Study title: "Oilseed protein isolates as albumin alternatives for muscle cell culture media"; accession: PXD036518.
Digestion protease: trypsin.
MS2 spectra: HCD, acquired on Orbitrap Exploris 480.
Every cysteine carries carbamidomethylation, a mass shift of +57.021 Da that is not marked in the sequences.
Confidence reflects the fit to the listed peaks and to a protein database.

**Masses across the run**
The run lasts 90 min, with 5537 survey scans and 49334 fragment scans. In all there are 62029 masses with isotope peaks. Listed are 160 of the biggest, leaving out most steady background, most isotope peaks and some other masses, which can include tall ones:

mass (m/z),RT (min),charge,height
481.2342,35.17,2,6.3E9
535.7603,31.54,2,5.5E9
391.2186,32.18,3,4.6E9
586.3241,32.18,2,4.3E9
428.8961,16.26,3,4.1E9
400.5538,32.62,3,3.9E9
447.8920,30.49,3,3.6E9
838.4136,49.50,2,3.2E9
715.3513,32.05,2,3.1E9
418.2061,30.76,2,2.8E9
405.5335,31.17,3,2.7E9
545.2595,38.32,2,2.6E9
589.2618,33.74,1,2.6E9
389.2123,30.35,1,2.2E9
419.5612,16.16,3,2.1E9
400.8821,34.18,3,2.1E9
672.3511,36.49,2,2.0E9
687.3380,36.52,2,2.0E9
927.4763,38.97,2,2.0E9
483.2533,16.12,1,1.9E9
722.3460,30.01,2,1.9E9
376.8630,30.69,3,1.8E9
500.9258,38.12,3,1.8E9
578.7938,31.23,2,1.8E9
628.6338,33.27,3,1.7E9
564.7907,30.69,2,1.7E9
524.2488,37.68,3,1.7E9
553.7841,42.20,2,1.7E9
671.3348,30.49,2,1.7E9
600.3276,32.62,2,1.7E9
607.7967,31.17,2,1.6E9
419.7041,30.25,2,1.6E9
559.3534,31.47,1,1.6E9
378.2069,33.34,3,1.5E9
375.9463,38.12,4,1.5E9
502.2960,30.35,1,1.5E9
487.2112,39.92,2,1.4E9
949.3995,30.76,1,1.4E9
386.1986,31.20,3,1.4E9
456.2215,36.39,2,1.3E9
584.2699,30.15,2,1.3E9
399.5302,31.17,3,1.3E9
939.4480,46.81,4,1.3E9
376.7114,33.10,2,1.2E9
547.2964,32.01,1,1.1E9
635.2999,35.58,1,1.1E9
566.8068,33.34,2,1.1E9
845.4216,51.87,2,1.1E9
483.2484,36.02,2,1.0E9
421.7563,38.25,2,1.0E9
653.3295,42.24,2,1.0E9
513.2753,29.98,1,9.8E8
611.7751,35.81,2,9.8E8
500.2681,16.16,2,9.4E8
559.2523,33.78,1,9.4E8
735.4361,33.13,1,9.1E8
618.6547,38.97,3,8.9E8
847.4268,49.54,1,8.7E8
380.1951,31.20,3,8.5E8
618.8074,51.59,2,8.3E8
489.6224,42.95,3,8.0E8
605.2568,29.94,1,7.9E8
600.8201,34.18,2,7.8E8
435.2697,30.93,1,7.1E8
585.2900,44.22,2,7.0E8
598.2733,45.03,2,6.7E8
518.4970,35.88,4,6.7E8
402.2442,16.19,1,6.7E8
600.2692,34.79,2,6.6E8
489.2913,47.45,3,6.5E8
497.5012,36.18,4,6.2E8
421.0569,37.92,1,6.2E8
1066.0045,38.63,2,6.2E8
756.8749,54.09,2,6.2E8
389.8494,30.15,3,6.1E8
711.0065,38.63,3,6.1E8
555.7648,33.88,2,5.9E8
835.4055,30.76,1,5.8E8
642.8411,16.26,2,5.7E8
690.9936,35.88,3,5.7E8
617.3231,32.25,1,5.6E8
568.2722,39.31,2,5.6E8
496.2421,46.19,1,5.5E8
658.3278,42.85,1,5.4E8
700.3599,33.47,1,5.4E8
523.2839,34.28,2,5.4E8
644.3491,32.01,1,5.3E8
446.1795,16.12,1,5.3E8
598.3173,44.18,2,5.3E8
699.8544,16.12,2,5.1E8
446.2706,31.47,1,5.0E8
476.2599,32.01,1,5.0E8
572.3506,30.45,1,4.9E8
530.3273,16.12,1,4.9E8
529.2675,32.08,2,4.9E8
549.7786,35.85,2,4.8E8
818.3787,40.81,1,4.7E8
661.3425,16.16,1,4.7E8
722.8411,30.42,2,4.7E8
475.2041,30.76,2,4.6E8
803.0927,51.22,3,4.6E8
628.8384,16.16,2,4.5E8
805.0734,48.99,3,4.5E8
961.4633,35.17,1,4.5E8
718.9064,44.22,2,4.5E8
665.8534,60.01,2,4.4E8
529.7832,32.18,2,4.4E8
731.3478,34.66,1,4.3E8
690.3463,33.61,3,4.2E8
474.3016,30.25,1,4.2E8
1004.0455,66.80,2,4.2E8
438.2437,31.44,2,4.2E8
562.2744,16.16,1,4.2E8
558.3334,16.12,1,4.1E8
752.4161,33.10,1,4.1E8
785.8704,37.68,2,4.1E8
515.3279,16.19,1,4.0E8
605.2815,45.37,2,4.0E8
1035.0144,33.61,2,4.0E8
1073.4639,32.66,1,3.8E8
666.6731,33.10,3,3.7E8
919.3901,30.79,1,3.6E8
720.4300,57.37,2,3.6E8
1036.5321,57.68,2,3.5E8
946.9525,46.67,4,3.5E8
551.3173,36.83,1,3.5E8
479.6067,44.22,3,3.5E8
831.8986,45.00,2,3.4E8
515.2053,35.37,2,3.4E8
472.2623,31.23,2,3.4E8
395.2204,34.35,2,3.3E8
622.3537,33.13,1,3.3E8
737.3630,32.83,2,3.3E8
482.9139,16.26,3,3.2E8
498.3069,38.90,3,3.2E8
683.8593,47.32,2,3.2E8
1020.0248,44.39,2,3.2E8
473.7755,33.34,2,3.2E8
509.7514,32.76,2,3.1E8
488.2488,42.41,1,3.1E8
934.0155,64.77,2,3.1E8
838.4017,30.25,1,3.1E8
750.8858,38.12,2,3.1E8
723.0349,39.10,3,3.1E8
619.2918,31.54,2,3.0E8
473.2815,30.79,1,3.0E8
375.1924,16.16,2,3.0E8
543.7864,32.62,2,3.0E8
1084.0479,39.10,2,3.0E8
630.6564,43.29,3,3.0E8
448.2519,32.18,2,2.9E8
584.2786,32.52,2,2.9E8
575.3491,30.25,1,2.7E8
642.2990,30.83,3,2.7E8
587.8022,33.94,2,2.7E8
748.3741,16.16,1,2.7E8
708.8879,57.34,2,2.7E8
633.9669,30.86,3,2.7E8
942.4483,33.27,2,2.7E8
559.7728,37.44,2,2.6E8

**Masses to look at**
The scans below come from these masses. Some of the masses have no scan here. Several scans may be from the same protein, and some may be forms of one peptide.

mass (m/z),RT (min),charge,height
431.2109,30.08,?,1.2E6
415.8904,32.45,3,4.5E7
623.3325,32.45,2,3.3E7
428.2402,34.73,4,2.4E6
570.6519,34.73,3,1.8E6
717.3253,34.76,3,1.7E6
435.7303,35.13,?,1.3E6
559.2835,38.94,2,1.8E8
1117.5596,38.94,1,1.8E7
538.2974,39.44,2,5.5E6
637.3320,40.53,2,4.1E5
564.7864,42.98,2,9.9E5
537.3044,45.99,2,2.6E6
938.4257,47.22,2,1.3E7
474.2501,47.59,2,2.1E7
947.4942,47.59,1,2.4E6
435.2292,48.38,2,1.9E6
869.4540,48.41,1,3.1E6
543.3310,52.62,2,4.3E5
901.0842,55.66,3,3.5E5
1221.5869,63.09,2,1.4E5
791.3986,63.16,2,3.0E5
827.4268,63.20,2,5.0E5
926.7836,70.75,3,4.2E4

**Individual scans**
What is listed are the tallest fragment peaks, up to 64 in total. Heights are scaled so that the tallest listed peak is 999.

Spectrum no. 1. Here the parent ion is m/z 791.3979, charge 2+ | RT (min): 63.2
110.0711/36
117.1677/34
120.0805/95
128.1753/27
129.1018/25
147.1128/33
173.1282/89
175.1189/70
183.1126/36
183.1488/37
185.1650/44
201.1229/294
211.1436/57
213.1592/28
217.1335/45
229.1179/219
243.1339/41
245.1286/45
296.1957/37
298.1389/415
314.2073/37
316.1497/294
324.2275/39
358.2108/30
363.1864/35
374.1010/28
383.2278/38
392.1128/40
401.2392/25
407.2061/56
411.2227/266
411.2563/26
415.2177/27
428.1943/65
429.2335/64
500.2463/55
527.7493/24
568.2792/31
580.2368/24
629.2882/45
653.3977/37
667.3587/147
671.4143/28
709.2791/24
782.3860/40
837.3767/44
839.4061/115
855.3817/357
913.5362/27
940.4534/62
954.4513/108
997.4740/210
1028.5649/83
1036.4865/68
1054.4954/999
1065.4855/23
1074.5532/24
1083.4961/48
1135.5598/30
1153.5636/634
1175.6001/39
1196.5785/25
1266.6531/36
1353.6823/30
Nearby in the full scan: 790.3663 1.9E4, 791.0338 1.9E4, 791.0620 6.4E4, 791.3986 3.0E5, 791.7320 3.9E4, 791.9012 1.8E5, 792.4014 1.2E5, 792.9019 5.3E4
Best hit: DLSIVGGTGDFLMTR
Reliability: high, 99%
Protein: Dirigent protein (BnaA02g21790D, A0A078GJA9)
What each peak is: y10 = 1054.4954, y11 = 1153.5636, b3-H2O = 298.1389, b3 = 316.1497, a2 = 201.1229, b4-H2O = 411.2227, b2 = 229.1179, y9 = 997.4740, y5 = 667.3587, y7 = 839.4061, F immonium = 120.0805, y1 = 175.1189, y10-H2O = 1036.4865, b4 = 429.2335, y8 = 940.4534, y3 = 407.2061, internal-IV-CO = 185.1650, y6 = 782.3860, b12 = 1175.6001, internal-LSI-H2O = 296.1957, internal-LSI = 314.2073, y12 = 1266.6531, y11-H2O 2+ = 568.2792, y11-H2O = 1135.5598, y13 = 1353.6823, internal-IV = 213.1592, a4 = 401.2392, y10 2+ = 527.7493
Probable co-eluting peptide: FPIISILEDM[+15.9949]LEVPEEHSEK [z=3] - y1 = 147.1128, b2 = 245.1286, b3 = 358.2108, y3 = 363.1864, y4 = 500.2463, y5 = 629.2882, b6 = 671.4143, y7 = 855.3817, b8 = 913.5362, y8 = 954.4513, b9 = 1028.5649, y9 = 1083.4961, y10 = 1196.5785

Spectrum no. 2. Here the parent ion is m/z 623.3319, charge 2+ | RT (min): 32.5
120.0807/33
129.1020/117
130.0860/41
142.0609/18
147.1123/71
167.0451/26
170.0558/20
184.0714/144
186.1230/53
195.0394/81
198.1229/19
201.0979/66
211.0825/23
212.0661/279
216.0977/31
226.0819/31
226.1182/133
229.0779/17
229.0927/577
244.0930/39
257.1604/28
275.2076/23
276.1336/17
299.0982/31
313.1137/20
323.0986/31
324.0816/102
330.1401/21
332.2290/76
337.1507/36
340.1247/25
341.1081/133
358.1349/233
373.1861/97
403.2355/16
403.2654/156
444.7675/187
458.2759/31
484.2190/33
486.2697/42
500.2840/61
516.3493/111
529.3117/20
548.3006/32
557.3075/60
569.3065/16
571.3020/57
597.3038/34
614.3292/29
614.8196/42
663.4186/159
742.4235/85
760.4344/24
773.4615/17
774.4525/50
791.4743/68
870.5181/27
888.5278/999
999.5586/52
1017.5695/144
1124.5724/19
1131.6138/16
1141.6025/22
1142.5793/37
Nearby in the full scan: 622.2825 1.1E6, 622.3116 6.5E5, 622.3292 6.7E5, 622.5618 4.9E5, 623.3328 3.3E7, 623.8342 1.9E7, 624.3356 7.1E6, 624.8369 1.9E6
Best hit: NNEPQFLAGKK
Reliability: high, 99%
Protein: hypothetical protein (BnaC03g61870D, A0A078HF78)
What each peak is: y8 = 888.5278, b2 = 229.0927, b2-NH3 = 212.0661, b3 = 358.1349, y8 2+ = 444.7675, y6 = 663.4186, y4 = 403.2654, y9 = 1017.5695, internal-PQ = 226.1182, b3-NH3 = 341.1081, y1-H2O = 129.1020, y5 = 516.3493, internal-PQF = 373.1861, y3 = 332.2290, y1 = 147.1123, y7 = 791.4743, a2 = 201.0979, y9-H2O 2+ = 500.2840, y10-H2O 2+ = 557.3075, internal-GK = 186.1230, y9-H2O = 999.5586, y7-NH3 = 774.4525, prec-NH3 2+ = 614.8196, internal-PQFL = 486.2697, y1-NH3 = 130.0860, internal-NE = 244.0930, F immonium = 120.0807, internal-NE-H2O = 226.0819, internal-NE-CO = 216.0977, prec-H2O 2+ = 614.3292, internal-AGK = 257.1604, b3-H2O = 340.1247, b2-H2O = 211.0825, y2 = 275.2076, a3 = 330.1401, internal-PQ-CO = 198.1229, internal-QF = 276.1336, y10 = 1131.6138

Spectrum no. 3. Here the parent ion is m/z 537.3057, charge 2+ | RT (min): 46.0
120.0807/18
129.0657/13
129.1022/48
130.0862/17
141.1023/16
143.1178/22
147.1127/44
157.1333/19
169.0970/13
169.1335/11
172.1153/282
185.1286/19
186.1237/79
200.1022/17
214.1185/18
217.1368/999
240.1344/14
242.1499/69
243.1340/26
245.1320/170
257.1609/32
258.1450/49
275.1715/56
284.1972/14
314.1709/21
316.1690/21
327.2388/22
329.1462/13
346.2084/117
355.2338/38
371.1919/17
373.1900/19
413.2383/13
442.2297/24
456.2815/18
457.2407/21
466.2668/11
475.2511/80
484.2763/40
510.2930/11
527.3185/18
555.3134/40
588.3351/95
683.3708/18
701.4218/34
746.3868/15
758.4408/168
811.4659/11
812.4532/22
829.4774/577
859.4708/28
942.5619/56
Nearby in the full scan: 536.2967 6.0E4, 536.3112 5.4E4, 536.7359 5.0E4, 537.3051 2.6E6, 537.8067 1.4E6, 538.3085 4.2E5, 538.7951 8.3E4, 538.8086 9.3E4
Best hit: MIAGLLEAQK
Reliability: high, 99%
Protein: hypothetical protein (BnaC03g61870D, A0A078HF78)
What each peak is: a2 = 217.1368, y8 = 829.4774, b2 = 245.1320, y7 = 758.4408, y3 = 346.2084, y5 = 588.3351, y4 = 475.2511, internal-IAG = 242.1499, y9 = 942.5619, y2 = 275.1715, y2-NH3 = 258.1450, y1-H2O = 129.1022, y1 = 147.1127, internal-IAGL = 355.2338, y6 = 701.4218, y2-H2O = 257.1609, internal-LE = 243.1340, internal-LEAQ = 442.2297, y8-NH3 = 812.4532, y4-H2O = 457.2407, b3 = 316.1690, internal-LEA = 314.1709, internal-IA = 185.1286, b4 = 373.1900, internal-IA-CO = 157.1333, y1-NH3 = 130.0862, internal-AQ = 200.1022, internal-GLL = 284.1972, internal-EAQ = 329.1462, internal-GLLE = 413.2383, internal-AG = 129.0657, y8-H2O = 811.4659

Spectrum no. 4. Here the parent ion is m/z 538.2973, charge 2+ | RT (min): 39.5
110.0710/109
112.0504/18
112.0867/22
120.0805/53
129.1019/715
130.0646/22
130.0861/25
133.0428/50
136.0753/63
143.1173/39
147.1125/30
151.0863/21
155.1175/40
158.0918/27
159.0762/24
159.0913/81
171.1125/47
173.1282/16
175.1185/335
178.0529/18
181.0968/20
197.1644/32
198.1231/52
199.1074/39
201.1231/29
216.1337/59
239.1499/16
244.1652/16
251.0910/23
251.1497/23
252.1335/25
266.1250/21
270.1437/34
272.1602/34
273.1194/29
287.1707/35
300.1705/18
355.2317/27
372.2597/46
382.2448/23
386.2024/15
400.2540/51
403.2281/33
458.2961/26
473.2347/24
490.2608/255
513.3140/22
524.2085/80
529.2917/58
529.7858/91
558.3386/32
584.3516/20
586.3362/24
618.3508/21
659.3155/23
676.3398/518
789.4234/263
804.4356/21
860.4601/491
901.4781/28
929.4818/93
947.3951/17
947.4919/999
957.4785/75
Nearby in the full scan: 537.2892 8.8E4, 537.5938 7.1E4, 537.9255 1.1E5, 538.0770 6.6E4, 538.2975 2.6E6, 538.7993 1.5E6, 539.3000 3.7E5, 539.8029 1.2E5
Best hit: KSALWSLDR
Reliability: high, 99%
Protein: hypothetical protein (BnaC03g61870D, A0A078HF78)
What each peak is: y8 = 947.4919, y5 = 676.3398, y7 = 860.4601, y1 = 175.1185, y6 = 789.4234, y4 = 490.2608, y8-H2O = 929.4818, prec-NH3 2+ = 529.7858, W immonium = 159.0913, b2 = 216.1337, prec-H2O 2+ = 529.2917, b2-H2O = 198.1231, b4 = 400.2540, a4 = 372.2597, b2-NH3 = 199.1074, b3 = 287.1707, internal-SAL = 272.1602, b3-NH3 = 270.1437, y3 = 403.2281, a5 = 558.3386, y2-NH3 = 273.1194, internal-SL = 201.1231, b8 = 901.4781, y1-NH3 = 158.0918, internal-SA = 159.0762, y4-NH3 = 473.2347, b5 = 586.3362, y5-NH3 = 659.3155, b4-H2O = 382.2448, R-NH3 immonium = 112.0867, internal-LW = 300.1705, internal-SL-CO = 173.1282, y3-NH3 = 386.2024

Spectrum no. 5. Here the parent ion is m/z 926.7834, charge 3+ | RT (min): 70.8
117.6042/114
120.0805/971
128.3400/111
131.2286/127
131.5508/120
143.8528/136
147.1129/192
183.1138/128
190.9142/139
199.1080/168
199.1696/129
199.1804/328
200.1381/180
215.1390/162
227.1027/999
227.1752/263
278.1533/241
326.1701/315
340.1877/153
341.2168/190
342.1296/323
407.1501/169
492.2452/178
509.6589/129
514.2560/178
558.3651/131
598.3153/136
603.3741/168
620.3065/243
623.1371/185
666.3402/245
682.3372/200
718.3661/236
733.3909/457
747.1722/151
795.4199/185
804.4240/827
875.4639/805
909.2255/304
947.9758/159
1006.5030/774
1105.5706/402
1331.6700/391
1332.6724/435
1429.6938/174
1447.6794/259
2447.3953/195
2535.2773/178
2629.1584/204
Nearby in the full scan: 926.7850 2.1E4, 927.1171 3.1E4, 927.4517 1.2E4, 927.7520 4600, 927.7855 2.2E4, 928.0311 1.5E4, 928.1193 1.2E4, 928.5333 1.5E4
Best hit: ILNDPELMTAFSDPEVMAALQDVMK
Reliability: high, 99%
Protein: STI1 domain-containing protein (HID58_029640, A0ABQ8CDP1)
What each peak is: internal-PE = 227.1027, F immonium = 120.0805, y7 = 804.4240, y8 = 875.4639, y9 = 1006.5030, y6 = 733.3909, y12 isotope = 1332.6724, y10 = 1105.5706, y12 = 1331.6700, a2 = 199.1804, internal-DPE = 342.1296, internal-PEV = 326.1701, b2 = 227.1752, b13 = 1447.6794, y12 2+ = 666.3402, y5 = 620.3065, y2 = 278.1533, b6 = 682.3372, y1 = 147.1129, b3 = 341.2168, b7 = 795.4199, y4 = 492.2452, internal-PE-CO = 199.1080, internal-PEL = 340.1877

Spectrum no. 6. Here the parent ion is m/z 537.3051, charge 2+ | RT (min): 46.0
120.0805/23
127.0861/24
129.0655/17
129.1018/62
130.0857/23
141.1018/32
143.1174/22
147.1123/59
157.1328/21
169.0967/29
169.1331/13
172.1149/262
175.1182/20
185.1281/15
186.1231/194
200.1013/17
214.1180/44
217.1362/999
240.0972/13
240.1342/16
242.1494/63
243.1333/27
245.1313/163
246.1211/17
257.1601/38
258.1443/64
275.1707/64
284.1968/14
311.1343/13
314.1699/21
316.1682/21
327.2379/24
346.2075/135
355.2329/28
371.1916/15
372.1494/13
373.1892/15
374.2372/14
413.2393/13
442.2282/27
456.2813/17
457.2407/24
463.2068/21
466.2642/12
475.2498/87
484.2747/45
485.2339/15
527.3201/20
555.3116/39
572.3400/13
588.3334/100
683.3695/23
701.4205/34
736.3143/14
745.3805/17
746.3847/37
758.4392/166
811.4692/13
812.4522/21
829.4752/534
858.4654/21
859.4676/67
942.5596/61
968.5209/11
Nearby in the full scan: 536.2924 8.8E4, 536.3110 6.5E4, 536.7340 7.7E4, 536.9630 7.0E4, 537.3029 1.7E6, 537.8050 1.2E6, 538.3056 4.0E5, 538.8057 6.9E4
The same precursor as scan 3 and at about the same time. The peaks in common include that scan's y2, y3, y4, y5, y6, y7, y8 and y9.
Best hit: MIAGLLEAQK
Reliability: high, 99%
Protein: hypothetical protein (BnaC03g61870D, A0A078HF78)
What each peak is: a2 = 217.1362, y8 = 829.4752, y7 = 758.4392, b2 = 245.1313, y3 = 346.2075, y5 = 588.3334, y4 = 475.2498, y2 = 275.1707, y2-NH3 = 258.1443, internal-IAG = 242.1494, y1-H2O = 129.1018, y9 = 942.5596, y1 = 147.1123, y2-H2O = 257.1601, y6 = 701.4205, internal-IAGL = 355.2329, internal-LEAQ = 442.2282, internal-LE = 243.1333, y4-H2O = 457.2407, y1-NH3 = 130.0857, internal-IA-CO = 157.1328, y8-NH3 = 812.4522, b3 = 316.1682, internal-LEA = 314.1699, internal-AQ = 200.1013, internal-AG = 129.0655, b4 = 373.1892, internal-IA = 185.1281, internal-GLL = 284.1968, internal-GLLE = 413.2393, y8-H2O = 811.4692

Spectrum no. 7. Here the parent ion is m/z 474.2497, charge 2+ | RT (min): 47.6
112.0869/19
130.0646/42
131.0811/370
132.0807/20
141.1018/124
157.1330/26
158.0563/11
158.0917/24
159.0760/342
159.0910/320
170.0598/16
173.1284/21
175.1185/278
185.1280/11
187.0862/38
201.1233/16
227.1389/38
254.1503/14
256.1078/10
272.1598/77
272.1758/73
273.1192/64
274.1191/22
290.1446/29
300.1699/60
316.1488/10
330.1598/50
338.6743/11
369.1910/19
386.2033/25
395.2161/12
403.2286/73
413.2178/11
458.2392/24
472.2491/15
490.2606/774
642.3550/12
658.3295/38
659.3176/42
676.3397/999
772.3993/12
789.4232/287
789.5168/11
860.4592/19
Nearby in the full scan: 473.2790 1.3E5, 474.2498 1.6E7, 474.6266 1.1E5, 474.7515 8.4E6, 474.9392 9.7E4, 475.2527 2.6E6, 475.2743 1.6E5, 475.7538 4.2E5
Relative to scan 4, this peptide measures about 128.10 Da lighter. The peaks in common include scan 4's y1, y3, y4, y5, y6 and y7. Moved by the same mass: that scan's b3 to 159.0760 (b2 here), b4 to 272.1598 (b3 here), b5 to 458.2392 (b4 here).
Best hit: SALWSLDR
Reliability: high, 99%
Protein: hypothetical protein (BnaC03g61870D, A0A078HF78)
What each peak is: y5 = 676.3397, y4 = 490.2606, a2 = 131.0811, b2 = 159.0760, W immonium = 159.0910, y6 = 789.4232, y1 = 175.1185, b3 = 272.1598, internal-LW-CO = 272.1758, y3 = 403.2286, y2-NH3 = 273.1192, internal-LW = 300.1699, y5-NH3 2+ = 330.1598, y5-NH3 = 659.3176, y5-H2O = 658.3295, y2 = 290.1446, internal-AL-CO = 157.1330, y3-NH3 = 386.2033, b4 = 458.2392, y1-NH3 = 158.0917, internal-WS = 274.1191, internal-SL-CO = 173.1284, y7 = 860.4592, R-NH3 immonium = 112.0869, internal-SL = 201.1233, y4-H2O = 472.2491, b3-H2O = 254.1503, y6-NH3 = 772.3993, y6 2+ = 395.2161, internal-AL = 185.1280, y5 2+ = 338.6743, internal-WS-H2O = 256.1078, internal-SLD = 316.1488

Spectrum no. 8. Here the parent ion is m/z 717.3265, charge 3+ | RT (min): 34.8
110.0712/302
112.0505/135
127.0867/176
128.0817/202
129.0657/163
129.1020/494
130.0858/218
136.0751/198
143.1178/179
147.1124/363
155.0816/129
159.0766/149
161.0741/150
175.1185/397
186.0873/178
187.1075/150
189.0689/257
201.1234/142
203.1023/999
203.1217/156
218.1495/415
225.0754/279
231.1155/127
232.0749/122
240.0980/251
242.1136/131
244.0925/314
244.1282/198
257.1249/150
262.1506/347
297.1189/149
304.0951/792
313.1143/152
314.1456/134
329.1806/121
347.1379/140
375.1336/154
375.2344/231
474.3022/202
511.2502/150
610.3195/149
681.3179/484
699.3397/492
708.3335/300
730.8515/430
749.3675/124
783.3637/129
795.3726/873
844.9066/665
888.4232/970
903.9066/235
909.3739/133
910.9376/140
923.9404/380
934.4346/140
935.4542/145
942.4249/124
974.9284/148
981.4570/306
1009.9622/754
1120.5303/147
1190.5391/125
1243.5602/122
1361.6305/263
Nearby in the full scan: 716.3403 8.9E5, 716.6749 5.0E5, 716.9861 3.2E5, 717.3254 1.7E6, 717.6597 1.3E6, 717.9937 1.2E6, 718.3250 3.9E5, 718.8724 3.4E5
Best hit: MGDASVEVTDENREAAQEAK
Reliability: high, 99%
Protein: a variant or close relative of STI1 domain-containing protein (HID58_029640, A0ABQ8CDP1)
What each peak is: y16 2+ = 888.4232, y14 2+ = 795.3726, b3 = 304.0951, y19 2+ = 1009.9622, y15 2+ = 844.9066, y1-H2O = 129.1020, y12 2+ = 681.3179, y13 2+ = 730.8515, y2 = 218.1495, y17 2+ = 923.9404, y1 = 147.1124, internal-EN = 244.0925, y18 2+ = 981.4570, y12 = 1361.6305, b2 = 189.0689, y1-NH3 = 130.0858, b4 = 375.1336, a2 = 161.0741, internal-SV = 187.1075, internal-AS = 159.0766, y2-NH3 = 201.1234, a4 = 347.1379, y11-NH3 = 1243.5602, y3-H2O = 329.1806

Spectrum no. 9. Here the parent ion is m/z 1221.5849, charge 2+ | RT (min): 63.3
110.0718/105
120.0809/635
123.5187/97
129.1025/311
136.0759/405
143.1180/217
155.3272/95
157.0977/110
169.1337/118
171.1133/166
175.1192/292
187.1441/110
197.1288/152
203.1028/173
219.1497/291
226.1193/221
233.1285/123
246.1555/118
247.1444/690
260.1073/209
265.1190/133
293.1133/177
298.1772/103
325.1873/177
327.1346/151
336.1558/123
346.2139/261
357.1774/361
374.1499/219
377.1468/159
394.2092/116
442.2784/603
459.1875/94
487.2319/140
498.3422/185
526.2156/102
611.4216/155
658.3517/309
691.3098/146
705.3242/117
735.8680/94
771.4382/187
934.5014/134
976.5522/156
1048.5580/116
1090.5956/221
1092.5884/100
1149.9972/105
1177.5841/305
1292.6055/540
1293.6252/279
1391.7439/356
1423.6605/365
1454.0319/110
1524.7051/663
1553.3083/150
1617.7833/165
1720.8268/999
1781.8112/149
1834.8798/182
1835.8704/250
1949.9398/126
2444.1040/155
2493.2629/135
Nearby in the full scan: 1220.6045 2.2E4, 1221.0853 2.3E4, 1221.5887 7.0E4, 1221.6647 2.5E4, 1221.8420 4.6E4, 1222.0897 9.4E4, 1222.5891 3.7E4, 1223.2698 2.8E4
Best hit: FVVFDNPVTMDENYLSEPVAR
Reliability: high, 99%
Protein: Dirigent protein (BnaA02g21790D, A0A078GJA9)
What each peak is: y15 = 1720.8268, b2 = 247.1444, y13 = 1524.7051, F immonium = 120.0809, y4 = 442.2784, y11 = 1292.6055, Y immonium = 136.0759, y12 = 1423.6605, y6 = 658.3517, y10 = 1177.5841, y1 = 175.1192, a2 = 219.1497, b3 = 346.2139, y16 isotope = 1835.8704, internal-VA-CO = 143.1180, y7 = 771.4382, y16 = 1834.8798, internal-VA = 171.1133, internal-FDN = 377.1468, internal-PV = 197.1288, y8 = 934.5014, internal-PV-CO = 169.1337, y2 = 246.1555, b6-NH3 = 705.3242, internal-PVT = 298.1772

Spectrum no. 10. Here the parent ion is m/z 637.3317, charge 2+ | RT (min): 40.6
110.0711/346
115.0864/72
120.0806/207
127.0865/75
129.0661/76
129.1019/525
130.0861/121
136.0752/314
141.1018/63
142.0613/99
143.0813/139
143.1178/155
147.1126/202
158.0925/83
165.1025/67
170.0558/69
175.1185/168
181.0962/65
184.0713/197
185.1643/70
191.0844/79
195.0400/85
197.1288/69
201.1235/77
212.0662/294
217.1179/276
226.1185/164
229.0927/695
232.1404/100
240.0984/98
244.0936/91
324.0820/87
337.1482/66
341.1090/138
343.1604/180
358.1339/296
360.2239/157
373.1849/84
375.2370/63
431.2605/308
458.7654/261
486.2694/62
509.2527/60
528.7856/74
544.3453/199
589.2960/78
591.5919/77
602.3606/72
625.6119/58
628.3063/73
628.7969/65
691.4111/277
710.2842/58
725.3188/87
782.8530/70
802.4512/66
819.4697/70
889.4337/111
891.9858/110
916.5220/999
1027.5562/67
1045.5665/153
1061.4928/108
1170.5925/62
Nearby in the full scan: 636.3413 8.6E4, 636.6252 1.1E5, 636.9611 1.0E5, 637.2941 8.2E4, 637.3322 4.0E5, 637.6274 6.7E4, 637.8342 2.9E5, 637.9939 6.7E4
Relative to scan 2, this peptide measures about 28.00 Da heavier. Shared peaks include scan 2's b2, b3 and y1. Moved by the same mass: that scan's y3 to 360.2239, y4 to 431.2605, y5 to 544.3453, y6 to 691.4111, y7 to 819.4697.
Best hit: NNEPQFLAGK[+27.9949]K
Reliability: fairly high, 90%
Protein: hypothetical protein (BnaC03g61870D, A0A078HF78)
What each peak is: y8 = 916.5220, b2 = 229.0927, y1-H2O = 129.1019, y4 = 431.2605, b3 = 358.1339, b2-NH3 = 212.0662, y6 = 691.4111, y8 2+ = 458.7654, F immonium = 120.0806, y1 = 147.1126, y5 = 544.3453, internal-PQ = 226.1185, y3 = 360.2239, y9 = 1045.5665, b3-NH3 = 341.1090, y1-NH3 = 130.0861, internal-NE = 244.0936, internal-PQF = 373.1849, internal-AG = 129.0661, y7 = 819.4697, y9-H2O = 1027.5562, y7-NH3 = 802.4512, internal-PQFL = 486.2694

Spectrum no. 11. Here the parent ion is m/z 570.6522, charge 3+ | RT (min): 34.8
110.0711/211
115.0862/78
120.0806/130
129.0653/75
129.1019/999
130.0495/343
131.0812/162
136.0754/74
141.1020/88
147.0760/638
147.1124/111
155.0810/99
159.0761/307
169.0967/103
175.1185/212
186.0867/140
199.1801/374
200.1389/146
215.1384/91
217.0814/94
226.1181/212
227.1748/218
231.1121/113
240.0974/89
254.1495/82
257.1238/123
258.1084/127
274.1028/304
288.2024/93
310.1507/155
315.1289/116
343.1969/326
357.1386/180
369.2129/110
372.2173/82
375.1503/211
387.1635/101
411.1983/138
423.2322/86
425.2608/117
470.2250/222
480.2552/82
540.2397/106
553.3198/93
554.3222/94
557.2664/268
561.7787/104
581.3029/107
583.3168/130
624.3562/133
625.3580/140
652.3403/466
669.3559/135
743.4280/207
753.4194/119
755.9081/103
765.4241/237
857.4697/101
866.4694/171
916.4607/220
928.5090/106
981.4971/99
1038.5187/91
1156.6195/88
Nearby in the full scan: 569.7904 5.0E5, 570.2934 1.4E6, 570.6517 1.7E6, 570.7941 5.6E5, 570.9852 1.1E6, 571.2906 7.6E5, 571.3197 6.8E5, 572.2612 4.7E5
Best hit: AKPASVDIANPEELKK
Reliability: fairly high, 90%
Protein: hypothetical protein (DARMORV10_A08P30490.1, A0A817AQY6)
What each peak is: y1-H2O = 129.1019, y6 = 743.4280, b2 = 200.1389, b7 = 669.3559, y1 = 147.1124, y8 = 928.5090, y14 2+ = 755.9081, y7 = 857.4697, y10 = 1156.6195, y6 2+ = 372.2173

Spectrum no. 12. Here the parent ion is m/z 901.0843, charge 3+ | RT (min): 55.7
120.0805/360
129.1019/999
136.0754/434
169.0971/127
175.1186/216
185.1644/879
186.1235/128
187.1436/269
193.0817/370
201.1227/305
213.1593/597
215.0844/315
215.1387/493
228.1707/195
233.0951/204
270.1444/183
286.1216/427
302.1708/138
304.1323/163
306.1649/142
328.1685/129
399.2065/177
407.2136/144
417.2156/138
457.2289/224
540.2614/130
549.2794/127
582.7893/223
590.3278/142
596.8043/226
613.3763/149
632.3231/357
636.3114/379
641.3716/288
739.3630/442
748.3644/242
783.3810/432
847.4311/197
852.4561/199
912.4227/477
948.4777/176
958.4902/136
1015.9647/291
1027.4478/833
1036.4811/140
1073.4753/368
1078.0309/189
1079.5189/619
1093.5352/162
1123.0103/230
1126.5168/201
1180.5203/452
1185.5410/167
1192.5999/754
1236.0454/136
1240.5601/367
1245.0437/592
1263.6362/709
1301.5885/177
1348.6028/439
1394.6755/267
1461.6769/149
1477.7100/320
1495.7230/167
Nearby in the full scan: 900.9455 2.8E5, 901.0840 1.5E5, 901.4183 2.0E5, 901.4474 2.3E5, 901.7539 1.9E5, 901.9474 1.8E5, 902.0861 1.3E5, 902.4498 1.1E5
Best hit: VLEDVDADRDGYINVDEFSTLCR
Reliability: high, 99%
Protein: hypothetical protein (DARMORV10_A08P30490.1, A0A817AQY6)
What each peak is: a2 = 185.1644, y8 = 1027.4478, b2 = 213.1593, y21 2+ = 1245.0437, internal-TL = 215.1387, y7 = 912.4227, y20 2+ = 1180.5203, b12 = 1348.6028, Y immonium = 136.0754, y6 = 783.3810, y5 = 636.3114, y18 2+ = 1073.4753, y10 = 1240.5601, F immonium = 120.0805, y17 2+ = 1015.9647, internal-TL-CO = 187.1436, y19 2+ = 1123.0103, b4 = 457.2289, y1 = 175.1186, y9 = 1126.5168, y22 2+ = 1301.5885, b11 = 1185.5410, b13 = 1461.6769, internal-STL = 302.1708, y21-H2O 2+ = 1236.0454, y4 = 549.2794
Probable co-eluting peptide: VKFSQQETMLAMTLSS [z=2] - y2 = 193.0817, b2 = 228.1707, y3 = 306.1649, y4 = 407.2136, b5 = 590.3278, b7 = 847.4311, b8 = 948.4777, b9 = 1079.5189, b10 = 1192.5999, b11 = 1263.6362, b12 = 1394.6755, b13 = 1495.7230

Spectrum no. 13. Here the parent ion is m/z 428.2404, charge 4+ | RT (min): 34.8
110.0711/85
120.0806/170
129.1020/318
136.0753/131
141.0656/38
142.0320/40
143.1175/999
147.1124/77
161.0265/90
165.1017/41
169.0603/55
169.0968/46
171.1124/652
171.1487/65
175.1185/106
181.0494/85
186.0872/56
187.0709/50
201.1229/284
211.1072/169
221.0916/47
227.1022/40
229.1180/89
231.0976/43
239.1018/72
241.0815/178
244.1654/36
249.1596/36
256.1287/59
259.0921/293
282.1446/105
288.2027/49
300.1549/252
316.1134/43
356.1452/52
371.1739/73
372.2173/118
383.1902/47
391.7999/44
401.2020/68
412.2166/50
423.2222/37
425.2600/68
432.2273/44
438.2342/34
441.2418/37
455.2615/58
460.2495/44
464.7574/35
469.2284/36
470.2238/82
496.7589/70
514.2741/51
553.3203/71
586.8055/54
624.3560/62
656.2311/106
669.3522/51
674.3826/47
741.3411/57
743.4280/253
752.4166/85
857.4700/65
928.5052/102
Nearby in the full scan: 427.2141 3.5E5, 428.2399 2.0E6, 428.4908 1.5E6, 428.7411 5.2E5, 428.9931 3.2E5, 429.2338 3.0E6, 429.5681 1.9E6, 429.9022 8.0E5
Same neutral mass as scan 11, at another charge and at about the same time. Recurring here: scan 11's b7, y1, y6, y6 2+, y7 and y8.
Best hit: AKPASVDIANPEELKK
Reliability: fairly high, 90%
Protein: hypothetical protein (DARMORV10_A08P30490.1, A0A817AQY6)
What each peak is: y1-H2O = 129.1020, y6 = 743.4280, y6 2+ = 372.2173, y8 = 928.5052, y1 = 147.1124, y7 = 857.4700, b5 = 455.2615, b7 = 669.3522, y8 2+ = 464.7574, b5-NH3 = 438.2342

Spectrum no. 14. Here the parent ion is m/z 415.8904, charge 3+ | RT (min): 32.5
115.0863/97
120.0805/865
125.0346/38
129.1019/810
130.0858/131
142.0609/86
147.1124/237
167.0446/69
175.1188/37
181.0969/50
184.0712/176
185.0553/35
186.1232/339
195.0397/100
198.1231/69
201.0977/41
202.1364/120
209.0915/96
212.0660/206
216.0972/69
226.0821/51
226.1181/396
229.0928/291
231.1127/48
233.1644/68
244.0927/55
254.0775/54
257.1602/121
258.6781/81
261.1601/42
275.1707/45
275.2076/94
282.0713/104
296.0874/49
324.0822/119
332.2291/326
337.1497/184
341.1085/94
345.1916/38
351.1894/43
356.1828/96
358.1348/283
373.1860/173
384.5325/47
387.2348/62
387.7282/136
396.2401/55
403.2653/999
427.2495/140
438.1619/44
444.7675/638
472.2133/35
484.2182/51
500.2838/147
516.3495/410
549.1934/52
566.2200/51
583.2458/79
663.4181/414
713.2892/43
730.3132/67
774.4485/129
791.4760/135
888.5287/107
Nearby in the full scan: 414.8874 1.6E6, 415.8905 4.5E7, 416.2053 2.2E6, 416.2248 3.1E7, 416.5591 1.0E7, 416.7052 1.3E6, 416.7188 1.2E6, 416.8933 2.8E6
The same neutral mass as scan 2, at another charge and at about the same time. Recurring here: that scan's y2, y3, y4, y5, y6, y7, y8 and y8 2+.
Best hit: NNEPQFLAGKK
Reliability: high, 99%
Protein: hypothetical protein (BnaC03g61870D, A0A078HF78)
What each peak is: y4 = 403.2653, F immonium = 120.0805, y1-H2O = 129.1019, y8 2+ = 444.7675, y6 = 663.4181, y5 = 516.3495, internal-PQ = 226.1181, internal-GK = 186.1232, y3 = 332.2291, b2 = 229.0928, b3 = 358.1348, y1 = 147.1124, b2-NH3 = 212.0660, internal-PQF = 373.1860, y9-H2O 2+ = 500.2838, y7-NH3 2+ = 387.7282, y7 = 791.4760, y1-NH3 = 130.0858, y7-NH3 = 774.4485, internal-AGK = 257.1602, y4 2+ = 202.1364, y8 = 888.5287, b3-NH3 = 341.1085, y2 = 275.2076, y5 2+ = 258.6781, b5 = 583.2458, internal-NE-CO = 216.0972, internal-PQ-CO = 198.1231, internal-FL-CO = 233.1644, b6 = 730.3132, internal-NE = 244.0927, y7 2+ = 396.2401, internal-NE-H2O = 226.0821, b5-NH3 = 566.2200, b4-NH3 = 438.1619, b6-NH3 = 713.2892, internal-FL = 261.1601, a2 = 201.0977

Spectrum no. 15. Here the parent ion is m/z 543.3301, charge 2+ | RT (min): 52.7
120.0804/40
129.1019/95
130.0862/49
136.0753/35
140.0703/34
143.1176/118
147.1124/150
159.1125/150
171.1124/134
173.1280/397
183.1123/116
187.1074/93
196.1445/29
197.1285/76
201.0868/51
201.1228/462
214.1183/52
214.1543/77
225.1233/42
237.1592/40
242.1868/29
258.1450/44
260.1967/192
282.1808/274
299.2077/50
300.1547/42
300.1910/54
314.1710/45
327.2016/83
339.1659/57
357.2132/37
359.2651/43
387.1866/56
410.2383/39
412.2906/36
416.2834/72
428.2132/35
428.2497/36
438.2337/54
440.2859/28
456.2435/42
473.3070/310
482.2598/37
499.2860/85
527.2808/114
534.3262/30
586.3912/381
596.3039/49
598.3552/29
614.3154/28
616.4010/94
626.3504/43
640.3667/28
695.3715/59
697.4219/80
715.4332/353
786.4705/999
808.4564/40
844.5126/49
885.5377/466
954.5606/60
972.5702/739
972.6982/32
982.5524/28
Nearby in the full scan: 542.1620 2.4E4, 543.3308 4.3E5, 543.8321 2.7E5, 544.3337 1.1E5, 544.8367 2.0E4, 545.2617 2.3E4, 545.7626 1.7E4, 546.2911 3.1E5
Best hit: ISVAELGGVLK
Reliability: high, 99%
Protein: hypothetical protein (DARMORV10_A08P30490.1, A0A817AQY6)
What each peak is: y8 = 786.4705, y10 = 972.5702, y9 = 885.5377, b2 = 201.1228, a2 = 173.1280, y6 = 586.3912, y7 = 715.4332, y5 = 473.3070, b3-H2O = 282.1808, y2 = 260.1967, y1 = 147.1124, internal-SV-CO = 159.1125, internal-VA = 171.1124, internal-VA-CO = 143.1176, b2-H2O = 183.1123, y1-H2O = 129.1019, internal-SV = 187.1074, internal-LGGV = 327.2016, y7-H2O = 697.4219, y4 = 416.2834, y10-H2O = 954.5606, internal-SVAE = 387.1866, b3 = 300.1910, internal-GGV = 214.1183, internal-AE = 201.0868, y1-NH3 = 130.0862, internal-AEL = 314.1710, internal-SVA = 258.1450, y3 = 359.2651, internal-VAE = 300.1547, y5 2+ = 237.1592, b9-H2O = 808.4564, b5-H2O = 482.2598, prec-H2O 2+ = 534.3262, y2-H2O = 242.1868

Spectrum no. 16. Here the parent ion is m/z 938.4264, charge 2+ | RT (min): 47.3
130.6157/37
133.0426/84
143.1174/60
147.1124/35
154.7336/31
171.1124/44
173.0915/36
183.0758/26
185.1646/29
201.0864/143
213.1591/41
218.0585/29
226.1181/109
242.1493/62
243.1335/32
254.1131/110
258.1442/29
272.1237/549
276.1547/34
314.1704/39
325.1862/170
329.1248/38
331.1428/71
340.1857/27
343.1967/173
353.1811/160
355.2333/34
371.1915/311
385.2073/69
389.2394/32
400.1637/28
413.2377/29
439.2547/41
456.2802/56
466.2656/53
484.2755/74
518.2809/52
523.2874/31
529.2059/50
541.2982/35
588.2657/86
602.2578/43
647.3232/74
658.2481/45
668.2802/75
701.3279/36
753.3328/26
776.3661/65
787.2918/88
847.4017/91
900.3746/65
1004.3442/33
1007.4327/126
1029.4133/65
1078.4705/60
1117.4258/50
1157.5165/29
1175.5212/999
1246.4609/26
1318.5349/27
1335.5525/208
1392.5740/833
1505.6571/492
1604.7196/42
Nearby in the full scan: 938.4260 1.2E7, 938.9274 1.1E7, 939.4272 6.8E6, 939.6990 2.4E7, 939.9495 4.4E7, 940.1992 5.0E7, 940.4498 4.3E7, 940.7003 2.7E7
Best hit: EAAVLGCPACAEEELEK
Reliability: high, 99%
Protein: hypothetical protein (BnaC03g61870D, A0A078HF78)
What each peak is: y10 = 1175.5212, y12 = 1392.5740, b3 = 272.1237, y13 = 1505.6571, b4 = 371.1915, y11 = 1335.5525, a4 = 343.1967, b4-H2O = 353.1811, b2 = 201.0864, y8 = 1007.4327, b3-H2O = 254.1131, y7 = 847.4017, y10 2+ = 588.2657, C(cam) immonium = 133.0426, y11 2+ = 668.2802, y5 = 647.3232, b5 = 484.2755, internal-LGC = 331.1428, y6 = 776.3661, internal-AAV = 242.1493, internal-AV-CO = 143.1174, y9 = 1078.4705, a5 = 456.2802, b5-H2O = 466.2656, y4 = 518.2809, internal-PACAE = 529.2059, internal-PACAEE = 658.2481, internal-AV = 171.1124, y14 = 1604.7196, internal-VL = 213.1591, internal-CPA = 329.1248, b7 = 701.3279, a2 = 173.0915, y1 = 147.1124, b6 = 541.2982, y2 = 276.1547, internal-AAVL = 355.2333, internal-EL = 243.1335, y3 = 389.2394, b6-H2O = 523.2874, internal-VL-CO = 185.1646, y2-H2O = 258.1442, internal-GC = 218.0585, y10-H2O = 1157.5165, internal-PACA = 400.1637, y11-NH3 = 1318.5349, b2-H2O = 183.0758, y13 2+ = 753.3328

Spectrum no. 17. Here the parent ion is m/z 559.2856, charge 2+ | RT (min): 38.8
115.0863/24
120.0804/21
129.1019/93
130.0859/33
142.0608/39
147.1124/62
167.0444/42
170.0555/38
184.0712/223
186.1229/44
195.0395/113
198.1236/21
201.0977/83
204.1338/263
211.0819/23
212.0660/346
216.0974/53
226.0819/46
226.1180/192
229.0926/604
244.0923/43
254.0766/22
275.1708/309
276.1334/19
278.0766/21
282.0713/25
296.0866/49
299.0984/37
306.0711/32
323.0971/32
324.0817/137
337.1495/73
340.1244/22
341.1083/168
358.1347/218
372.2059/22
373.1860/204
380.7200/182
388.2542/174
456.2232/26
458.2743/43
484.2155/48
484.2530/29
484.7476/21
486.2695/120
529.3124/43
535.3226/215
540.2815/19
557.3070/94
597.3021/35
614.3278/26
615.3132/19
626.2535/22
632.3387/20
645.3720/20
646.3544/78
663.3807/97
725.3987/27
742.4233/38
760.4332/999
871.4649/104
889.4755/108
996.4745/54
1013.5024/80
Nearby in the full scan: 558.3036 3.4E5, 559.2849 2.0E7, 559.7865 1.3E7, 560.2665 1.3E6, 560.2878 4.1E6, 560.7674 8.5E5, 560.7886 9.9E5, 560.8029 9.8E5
Relative to scan 2, this peptide measures about 128.09 Da lighter. Recurring here: that scan's b2, b3 and y1. Moved by the same mass: that scan's y3 to 204.1338 (y2 here), y4 to 275.1708 (y3 here), y5 to 388.2542 (y4 here), y6 to 535.3226 (y5 here), y7 to 663.3807 (y6 here).
Best hit: NNEPQFLAGK
Reliability: high, 99%
Protein: hypothetical protein (BnaC03g61870D, A0A078HF78)
What each peak is: y7 = 760.4332, b2 = 229.0926, b2-NH3 = 212.0660, y3 = 275.1708, y2 = 204.1338, b3 = 358.1347, y5 = 535.3226, internal-PQF = 373.1860, internal-PQ = 226.1180, y7 2+ = 380.7200, y4 = 388.2542, b3-NH3 = 341.1083, internal-PQFL = 486.2695, y8 = 889.4755, y8-H2O = 871.4649, y6 = 663.3807, internal-PQFLA = 557.3070, y1-H2O = 129.1019, a2 = 201.0977, y6-NH3 = 646.3544, y1 = 147.1124, internal-NE-CO = 216.0974, internal-NE-H2O = 226.0819, y2-H2O = 186.1229, internal-NE = 244.0923, y1-NH3 = 130.0859, internal-PQFLAG = 614.3278, b2-H2O = 211.0819, y7-NH3 2+ = 372.2059, b3-H2O = 340.1244, F immonium = 120.0804, internal-PQ-CO = 198.1236, internal-QF = 276.1334

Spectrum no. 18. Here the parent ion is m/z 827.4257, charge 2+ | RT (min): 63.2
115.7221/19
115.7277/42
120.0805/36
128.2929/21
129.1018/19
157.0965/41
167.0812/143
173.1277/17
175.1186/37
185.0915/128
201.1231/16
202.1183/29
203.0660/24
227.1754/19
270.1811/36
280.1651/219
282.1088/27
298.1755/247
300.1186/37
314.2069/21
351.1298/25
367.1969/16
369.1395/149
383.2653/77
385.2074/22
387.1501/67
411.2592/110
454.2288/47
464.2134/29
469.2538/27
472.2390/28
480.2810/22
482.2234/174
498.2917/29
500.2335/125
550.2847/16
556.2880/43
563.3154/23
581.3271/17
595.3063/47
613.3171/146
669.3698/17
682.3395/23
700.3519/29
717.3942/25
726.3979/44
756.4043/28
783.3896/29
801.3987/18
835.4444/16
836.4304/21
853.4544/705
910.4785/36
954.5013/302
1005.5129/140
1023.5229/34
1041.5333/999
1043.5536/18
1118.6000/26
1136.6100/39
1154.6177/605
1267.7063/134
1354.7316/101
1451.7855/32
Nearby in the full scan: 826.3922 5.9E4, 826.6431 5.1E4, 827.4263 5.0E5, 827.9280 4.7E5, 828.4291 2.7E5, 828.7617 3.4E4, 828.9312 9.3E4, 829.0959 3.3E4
Best hit: SDPSLLSTPSLSFFR
Reliability: high, 99%
Protein: STI1 domain-containing protein (HID58_029640, A0ABQ8CDP1)
What each peak is: y9 = 1041.5333, y7 = 853.4544, y10 = 1154.6177, y8 = 954.5013, internal-PSL = 298.1755, internal-PSL-H2O = 280.1651, b5-H2O = 482.2234, b4-H2O = 369.1395, b6 = 613.3171, internal-PS-H2O = 167.0812, y11 = 1267.7063, internal-PS = 185.0915, b5 = 500.2335, internal-PSLL = 411.2592, y12 = 1354.7316, b4 = 387.1501, b6-H2O = 595.3063, y13 2+ = 726.3979, y4 = 556.2880, internal-PS-CO = 157.0965, y10-H2O = 1136.6100, b3 = 300.1186, y1 = 175.1186, F immonium = 120.0805, y9-H2O = 1023.5229, y13 = 1451.7855, b7 = 700.3519, internal-PSLLS = 498.2917, b8-H2O = 783.3896, y6 = 756.4043, a5 = 472.2390, b3-H2O = 282.1088, y3 = 469.2538, y13-H2O 2+ = 717.3942, b2 = 203.0660, b7-H2O = 682.3395, internal-PSLS = 385.2074, internal-SLL = 314.2069, y7-NH3 = 836.4304, internal-LL = 227.1754, b8 = 801.3987, internal-SL-CO = 173.1277, y5 = 669.3698, internal-SL = 201.1231, y7-H2O = 835.4444

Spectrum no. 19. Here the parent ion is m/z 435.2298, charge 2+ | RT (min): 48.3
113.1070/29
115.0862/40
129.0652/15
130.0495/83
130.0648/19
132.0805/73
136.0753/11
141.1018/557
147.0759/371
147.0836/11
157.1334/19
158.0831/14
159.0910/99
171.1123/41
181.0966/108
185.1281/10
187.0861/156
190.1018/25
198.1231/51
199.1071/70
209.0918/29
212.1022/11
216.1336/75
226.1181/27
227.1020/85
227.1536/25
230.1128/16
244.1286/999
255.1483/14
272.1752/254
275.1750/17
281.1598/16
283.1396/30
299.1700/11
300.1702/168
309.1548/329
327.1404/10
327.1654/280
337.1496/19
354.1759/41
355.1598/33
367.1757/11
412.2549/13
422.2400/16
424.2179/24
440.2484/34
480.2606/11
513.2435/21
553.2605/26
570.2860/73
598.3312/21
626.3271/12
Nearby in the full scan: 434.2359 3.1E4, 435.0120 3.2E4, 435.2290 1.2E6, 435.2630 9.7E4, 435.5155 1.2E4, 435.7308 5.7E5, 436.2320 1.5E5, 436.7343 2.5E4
Best hit: LWPTQPQ
Reliability: fairly high, 85%
Protein: hypothetical protein (BnaC03g61870D, A0A078HF78)
What each peak is: y2 = 244.1286, y1 = 147.0759, internal-PTQ-H2O = 309.1548, internal-PTQ = 327.1654, a2 = 272.1752, b2 = 300.1702, internal-PT-H2O = 181.0966, W immonium = 159.0910, y2-NH3 = 227.1020, y1-NH3 = 130.0495, y5 = 570.2860, internal-PT = 199.1071, internal-PT-CO = 171.1123, y3-H2O = 354.1759, y3-NH3 = 355.1598, y2-H2O = 226.1181, y5-NH3 = 553.2605, internal-PTQP = 424.2179, internal-WPTQ = 513.2435, a5 = 598.3312, internal-TQ = 230.1128, y1-H2O = 129.0652, b5 = 626.3271, b4-H2O = 480.2606, internal-TQ-H2O = 212.1022

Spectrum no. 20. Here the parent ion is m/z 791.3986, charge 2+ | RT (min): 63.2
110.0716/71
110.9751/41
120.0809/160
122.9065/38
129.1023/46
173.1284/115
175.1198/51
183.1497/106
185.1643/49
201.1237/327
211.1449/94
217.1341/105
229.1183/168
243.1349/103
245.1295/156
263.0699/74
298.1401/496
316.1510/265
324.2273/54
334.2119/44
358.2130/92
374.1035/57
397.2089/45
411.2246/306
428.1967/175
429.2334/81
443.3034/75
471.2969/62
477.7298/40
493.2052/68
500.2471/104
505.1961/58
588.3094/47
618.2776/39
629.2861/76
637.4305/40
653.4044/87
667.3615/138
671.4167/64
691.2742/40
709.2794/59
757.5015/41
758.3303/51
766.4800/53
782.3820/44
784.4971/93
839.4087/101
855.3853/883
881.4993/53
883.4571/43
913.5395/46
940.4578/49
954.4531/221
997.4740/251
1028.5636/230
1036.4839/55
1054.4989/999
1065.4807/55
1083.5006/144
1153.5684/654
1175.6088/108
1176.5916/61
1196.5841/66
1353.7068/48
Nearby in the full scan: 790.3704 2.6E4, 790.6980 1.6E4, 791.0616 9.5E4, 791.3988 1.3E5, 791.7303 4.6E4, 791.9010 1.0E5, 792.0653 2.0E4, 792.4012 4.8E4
The same precursor as scan 1 and at about the same time. Shared peaks include scan 1's y1, y5, y6, y7, y8, y9, y10 and y11.
Best hit: DLSIVGGTGDFLMTR
Reliability: high, 99%
Protein: Dirigent protein (BnaA02g21790D, A0A078GJA9)
What each peak is: y10 = 1054.4989, y11 = 1153.5684, b3-H2O = 298.1401, a2 = 201.1237, b4-H2O = 411.2246, b3 = 316.1510, y9 = 997.4740, b2 = 229.1183, F immonium = 120.0809, y5 = 667.3615, b12 = 1175.6088, y7 = 839.4087, b4 = 429.2334, y10-H2O = 1036.4839, y1 = 175.1198, y8 = 940.4578, y6 = 782.3820
Probable co-eluting peptide: FPIISILEDM[+15.9949]LEVPEEHSEK [z=3] - b2 = 245.1295, b3 = 358.2130, b4 = 471.2969, y4 = 500.2471, y5 = 629.2861, b6 = 671.4167, y6 = 758.3303, b7 = 784.4971, y7 = 855.3853, b8 = 913.5395, y8 = 954.4531, b9 = 1028.5636, y9 = 1083.5006, y10 = 1196.5841

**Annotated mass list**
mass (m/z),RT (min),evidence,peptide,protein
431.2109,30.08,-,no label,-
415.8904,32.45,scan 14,NNEPQFLAGKK,hypothetical protein (A0A078HF78)
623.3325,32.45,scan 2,NNEPQFLAGKK,hypothetical protein (A0A078HF78)
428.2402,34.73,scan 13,AKPASVDIANPEELKK,hypothetical protein (A0A817AQY6)
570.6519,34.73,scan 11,AKPASVDIANPEELKK,hypothetical protein (A0A817AQY6)
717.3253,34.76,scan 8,MGDASVEVTDENREAAQEAK,a variant or close relative of STI1 domain-containing protein (A0ABQ8CDP1)
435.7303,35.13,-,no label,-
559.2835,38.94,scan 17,NNEPQFLAGK,hypothetical protein (A0A078HF78)
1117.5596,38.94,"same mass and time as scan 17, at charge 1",NNEPQFLAGK,hypothetical protein (A0A078HF78)
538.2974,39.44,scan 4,KSALWSLDR,hypothetical protein (A0A078HF78)
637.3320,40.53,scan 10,NNEPQFLAGK[+27.9949]K,hypothetical protein (A0A078HF78)
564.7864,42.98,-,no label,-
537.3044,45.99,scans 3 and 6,MIAGLLEAQK,hypothetical protein (A0A078HF78)
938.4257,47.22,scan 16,EAAVLGCPACAEEELEK,hypothetical protein (A0A078HF78)
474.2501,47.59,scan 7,SALWSLDR,hypothetical protein (A0A078HF78)
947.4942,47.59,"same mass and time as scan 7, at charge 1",SALWSLDR,hypothetical protein (A0A078HF78)
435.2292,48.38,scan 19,LWPTQPQ,hypothetical protein (A0A078HF78)
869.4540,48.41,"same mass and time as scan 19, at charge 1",LWPTQPQ,hypothetical protein (A0A078HF78)
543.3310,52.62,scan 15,ISVAELGGVLK,hypothetical protein (A0A817AQY6)
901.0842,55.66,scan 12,VLEDVDADRDGYINVDEFSTLCR,hypothetical protein (A0A817AQY6)
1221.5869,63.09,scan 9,FVVFDNPVTMDENYLSEPVAR,Dirigent protein (A0A078GJA9)
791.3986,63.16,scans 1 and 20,DLSIVGGTGDFLMTR,Dirigent protein (A0A078GJA9)
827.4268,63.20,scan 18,SDPSLLSTPSLSFFR,STI1 domain-containing protein (A0ABQ8CDP1)
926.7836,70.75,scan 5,ILNDPELMTAFSDPEVMAALQDVMK,STI1 domain-containing protein (A0ABQ8CDP1)

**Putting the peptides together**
- Scans 1, 9 and 20: 2 peptides of Dirigent protein (BnaA02g21790D, A0A078GJA9). These scans cover residues 79-99 and 145-159 of its 187 residues.
- Scans 2, 3, 4, 6, 7, 10, 14, 16, 17 and 19: 7 peptides of hypothetical protein (BnaC03g61870D, A0A078HF78). These scans cover residues 406-424, 437-463 and 568-574 of its 577 residues.
- Scans 5, 8 and 18: 3 peptides of STI1 domain-containing protein (HID58_029640, A0ABQ8CDP1) or of its close relatives.
- Scans 11, 12, 13 and 15: 3 peptides of hypothetical protein (DARMORV10_A08P30490.1, A0A817AQY6). These scans cover residues 11-26, 39-49 and 63-85 of its 174 residues.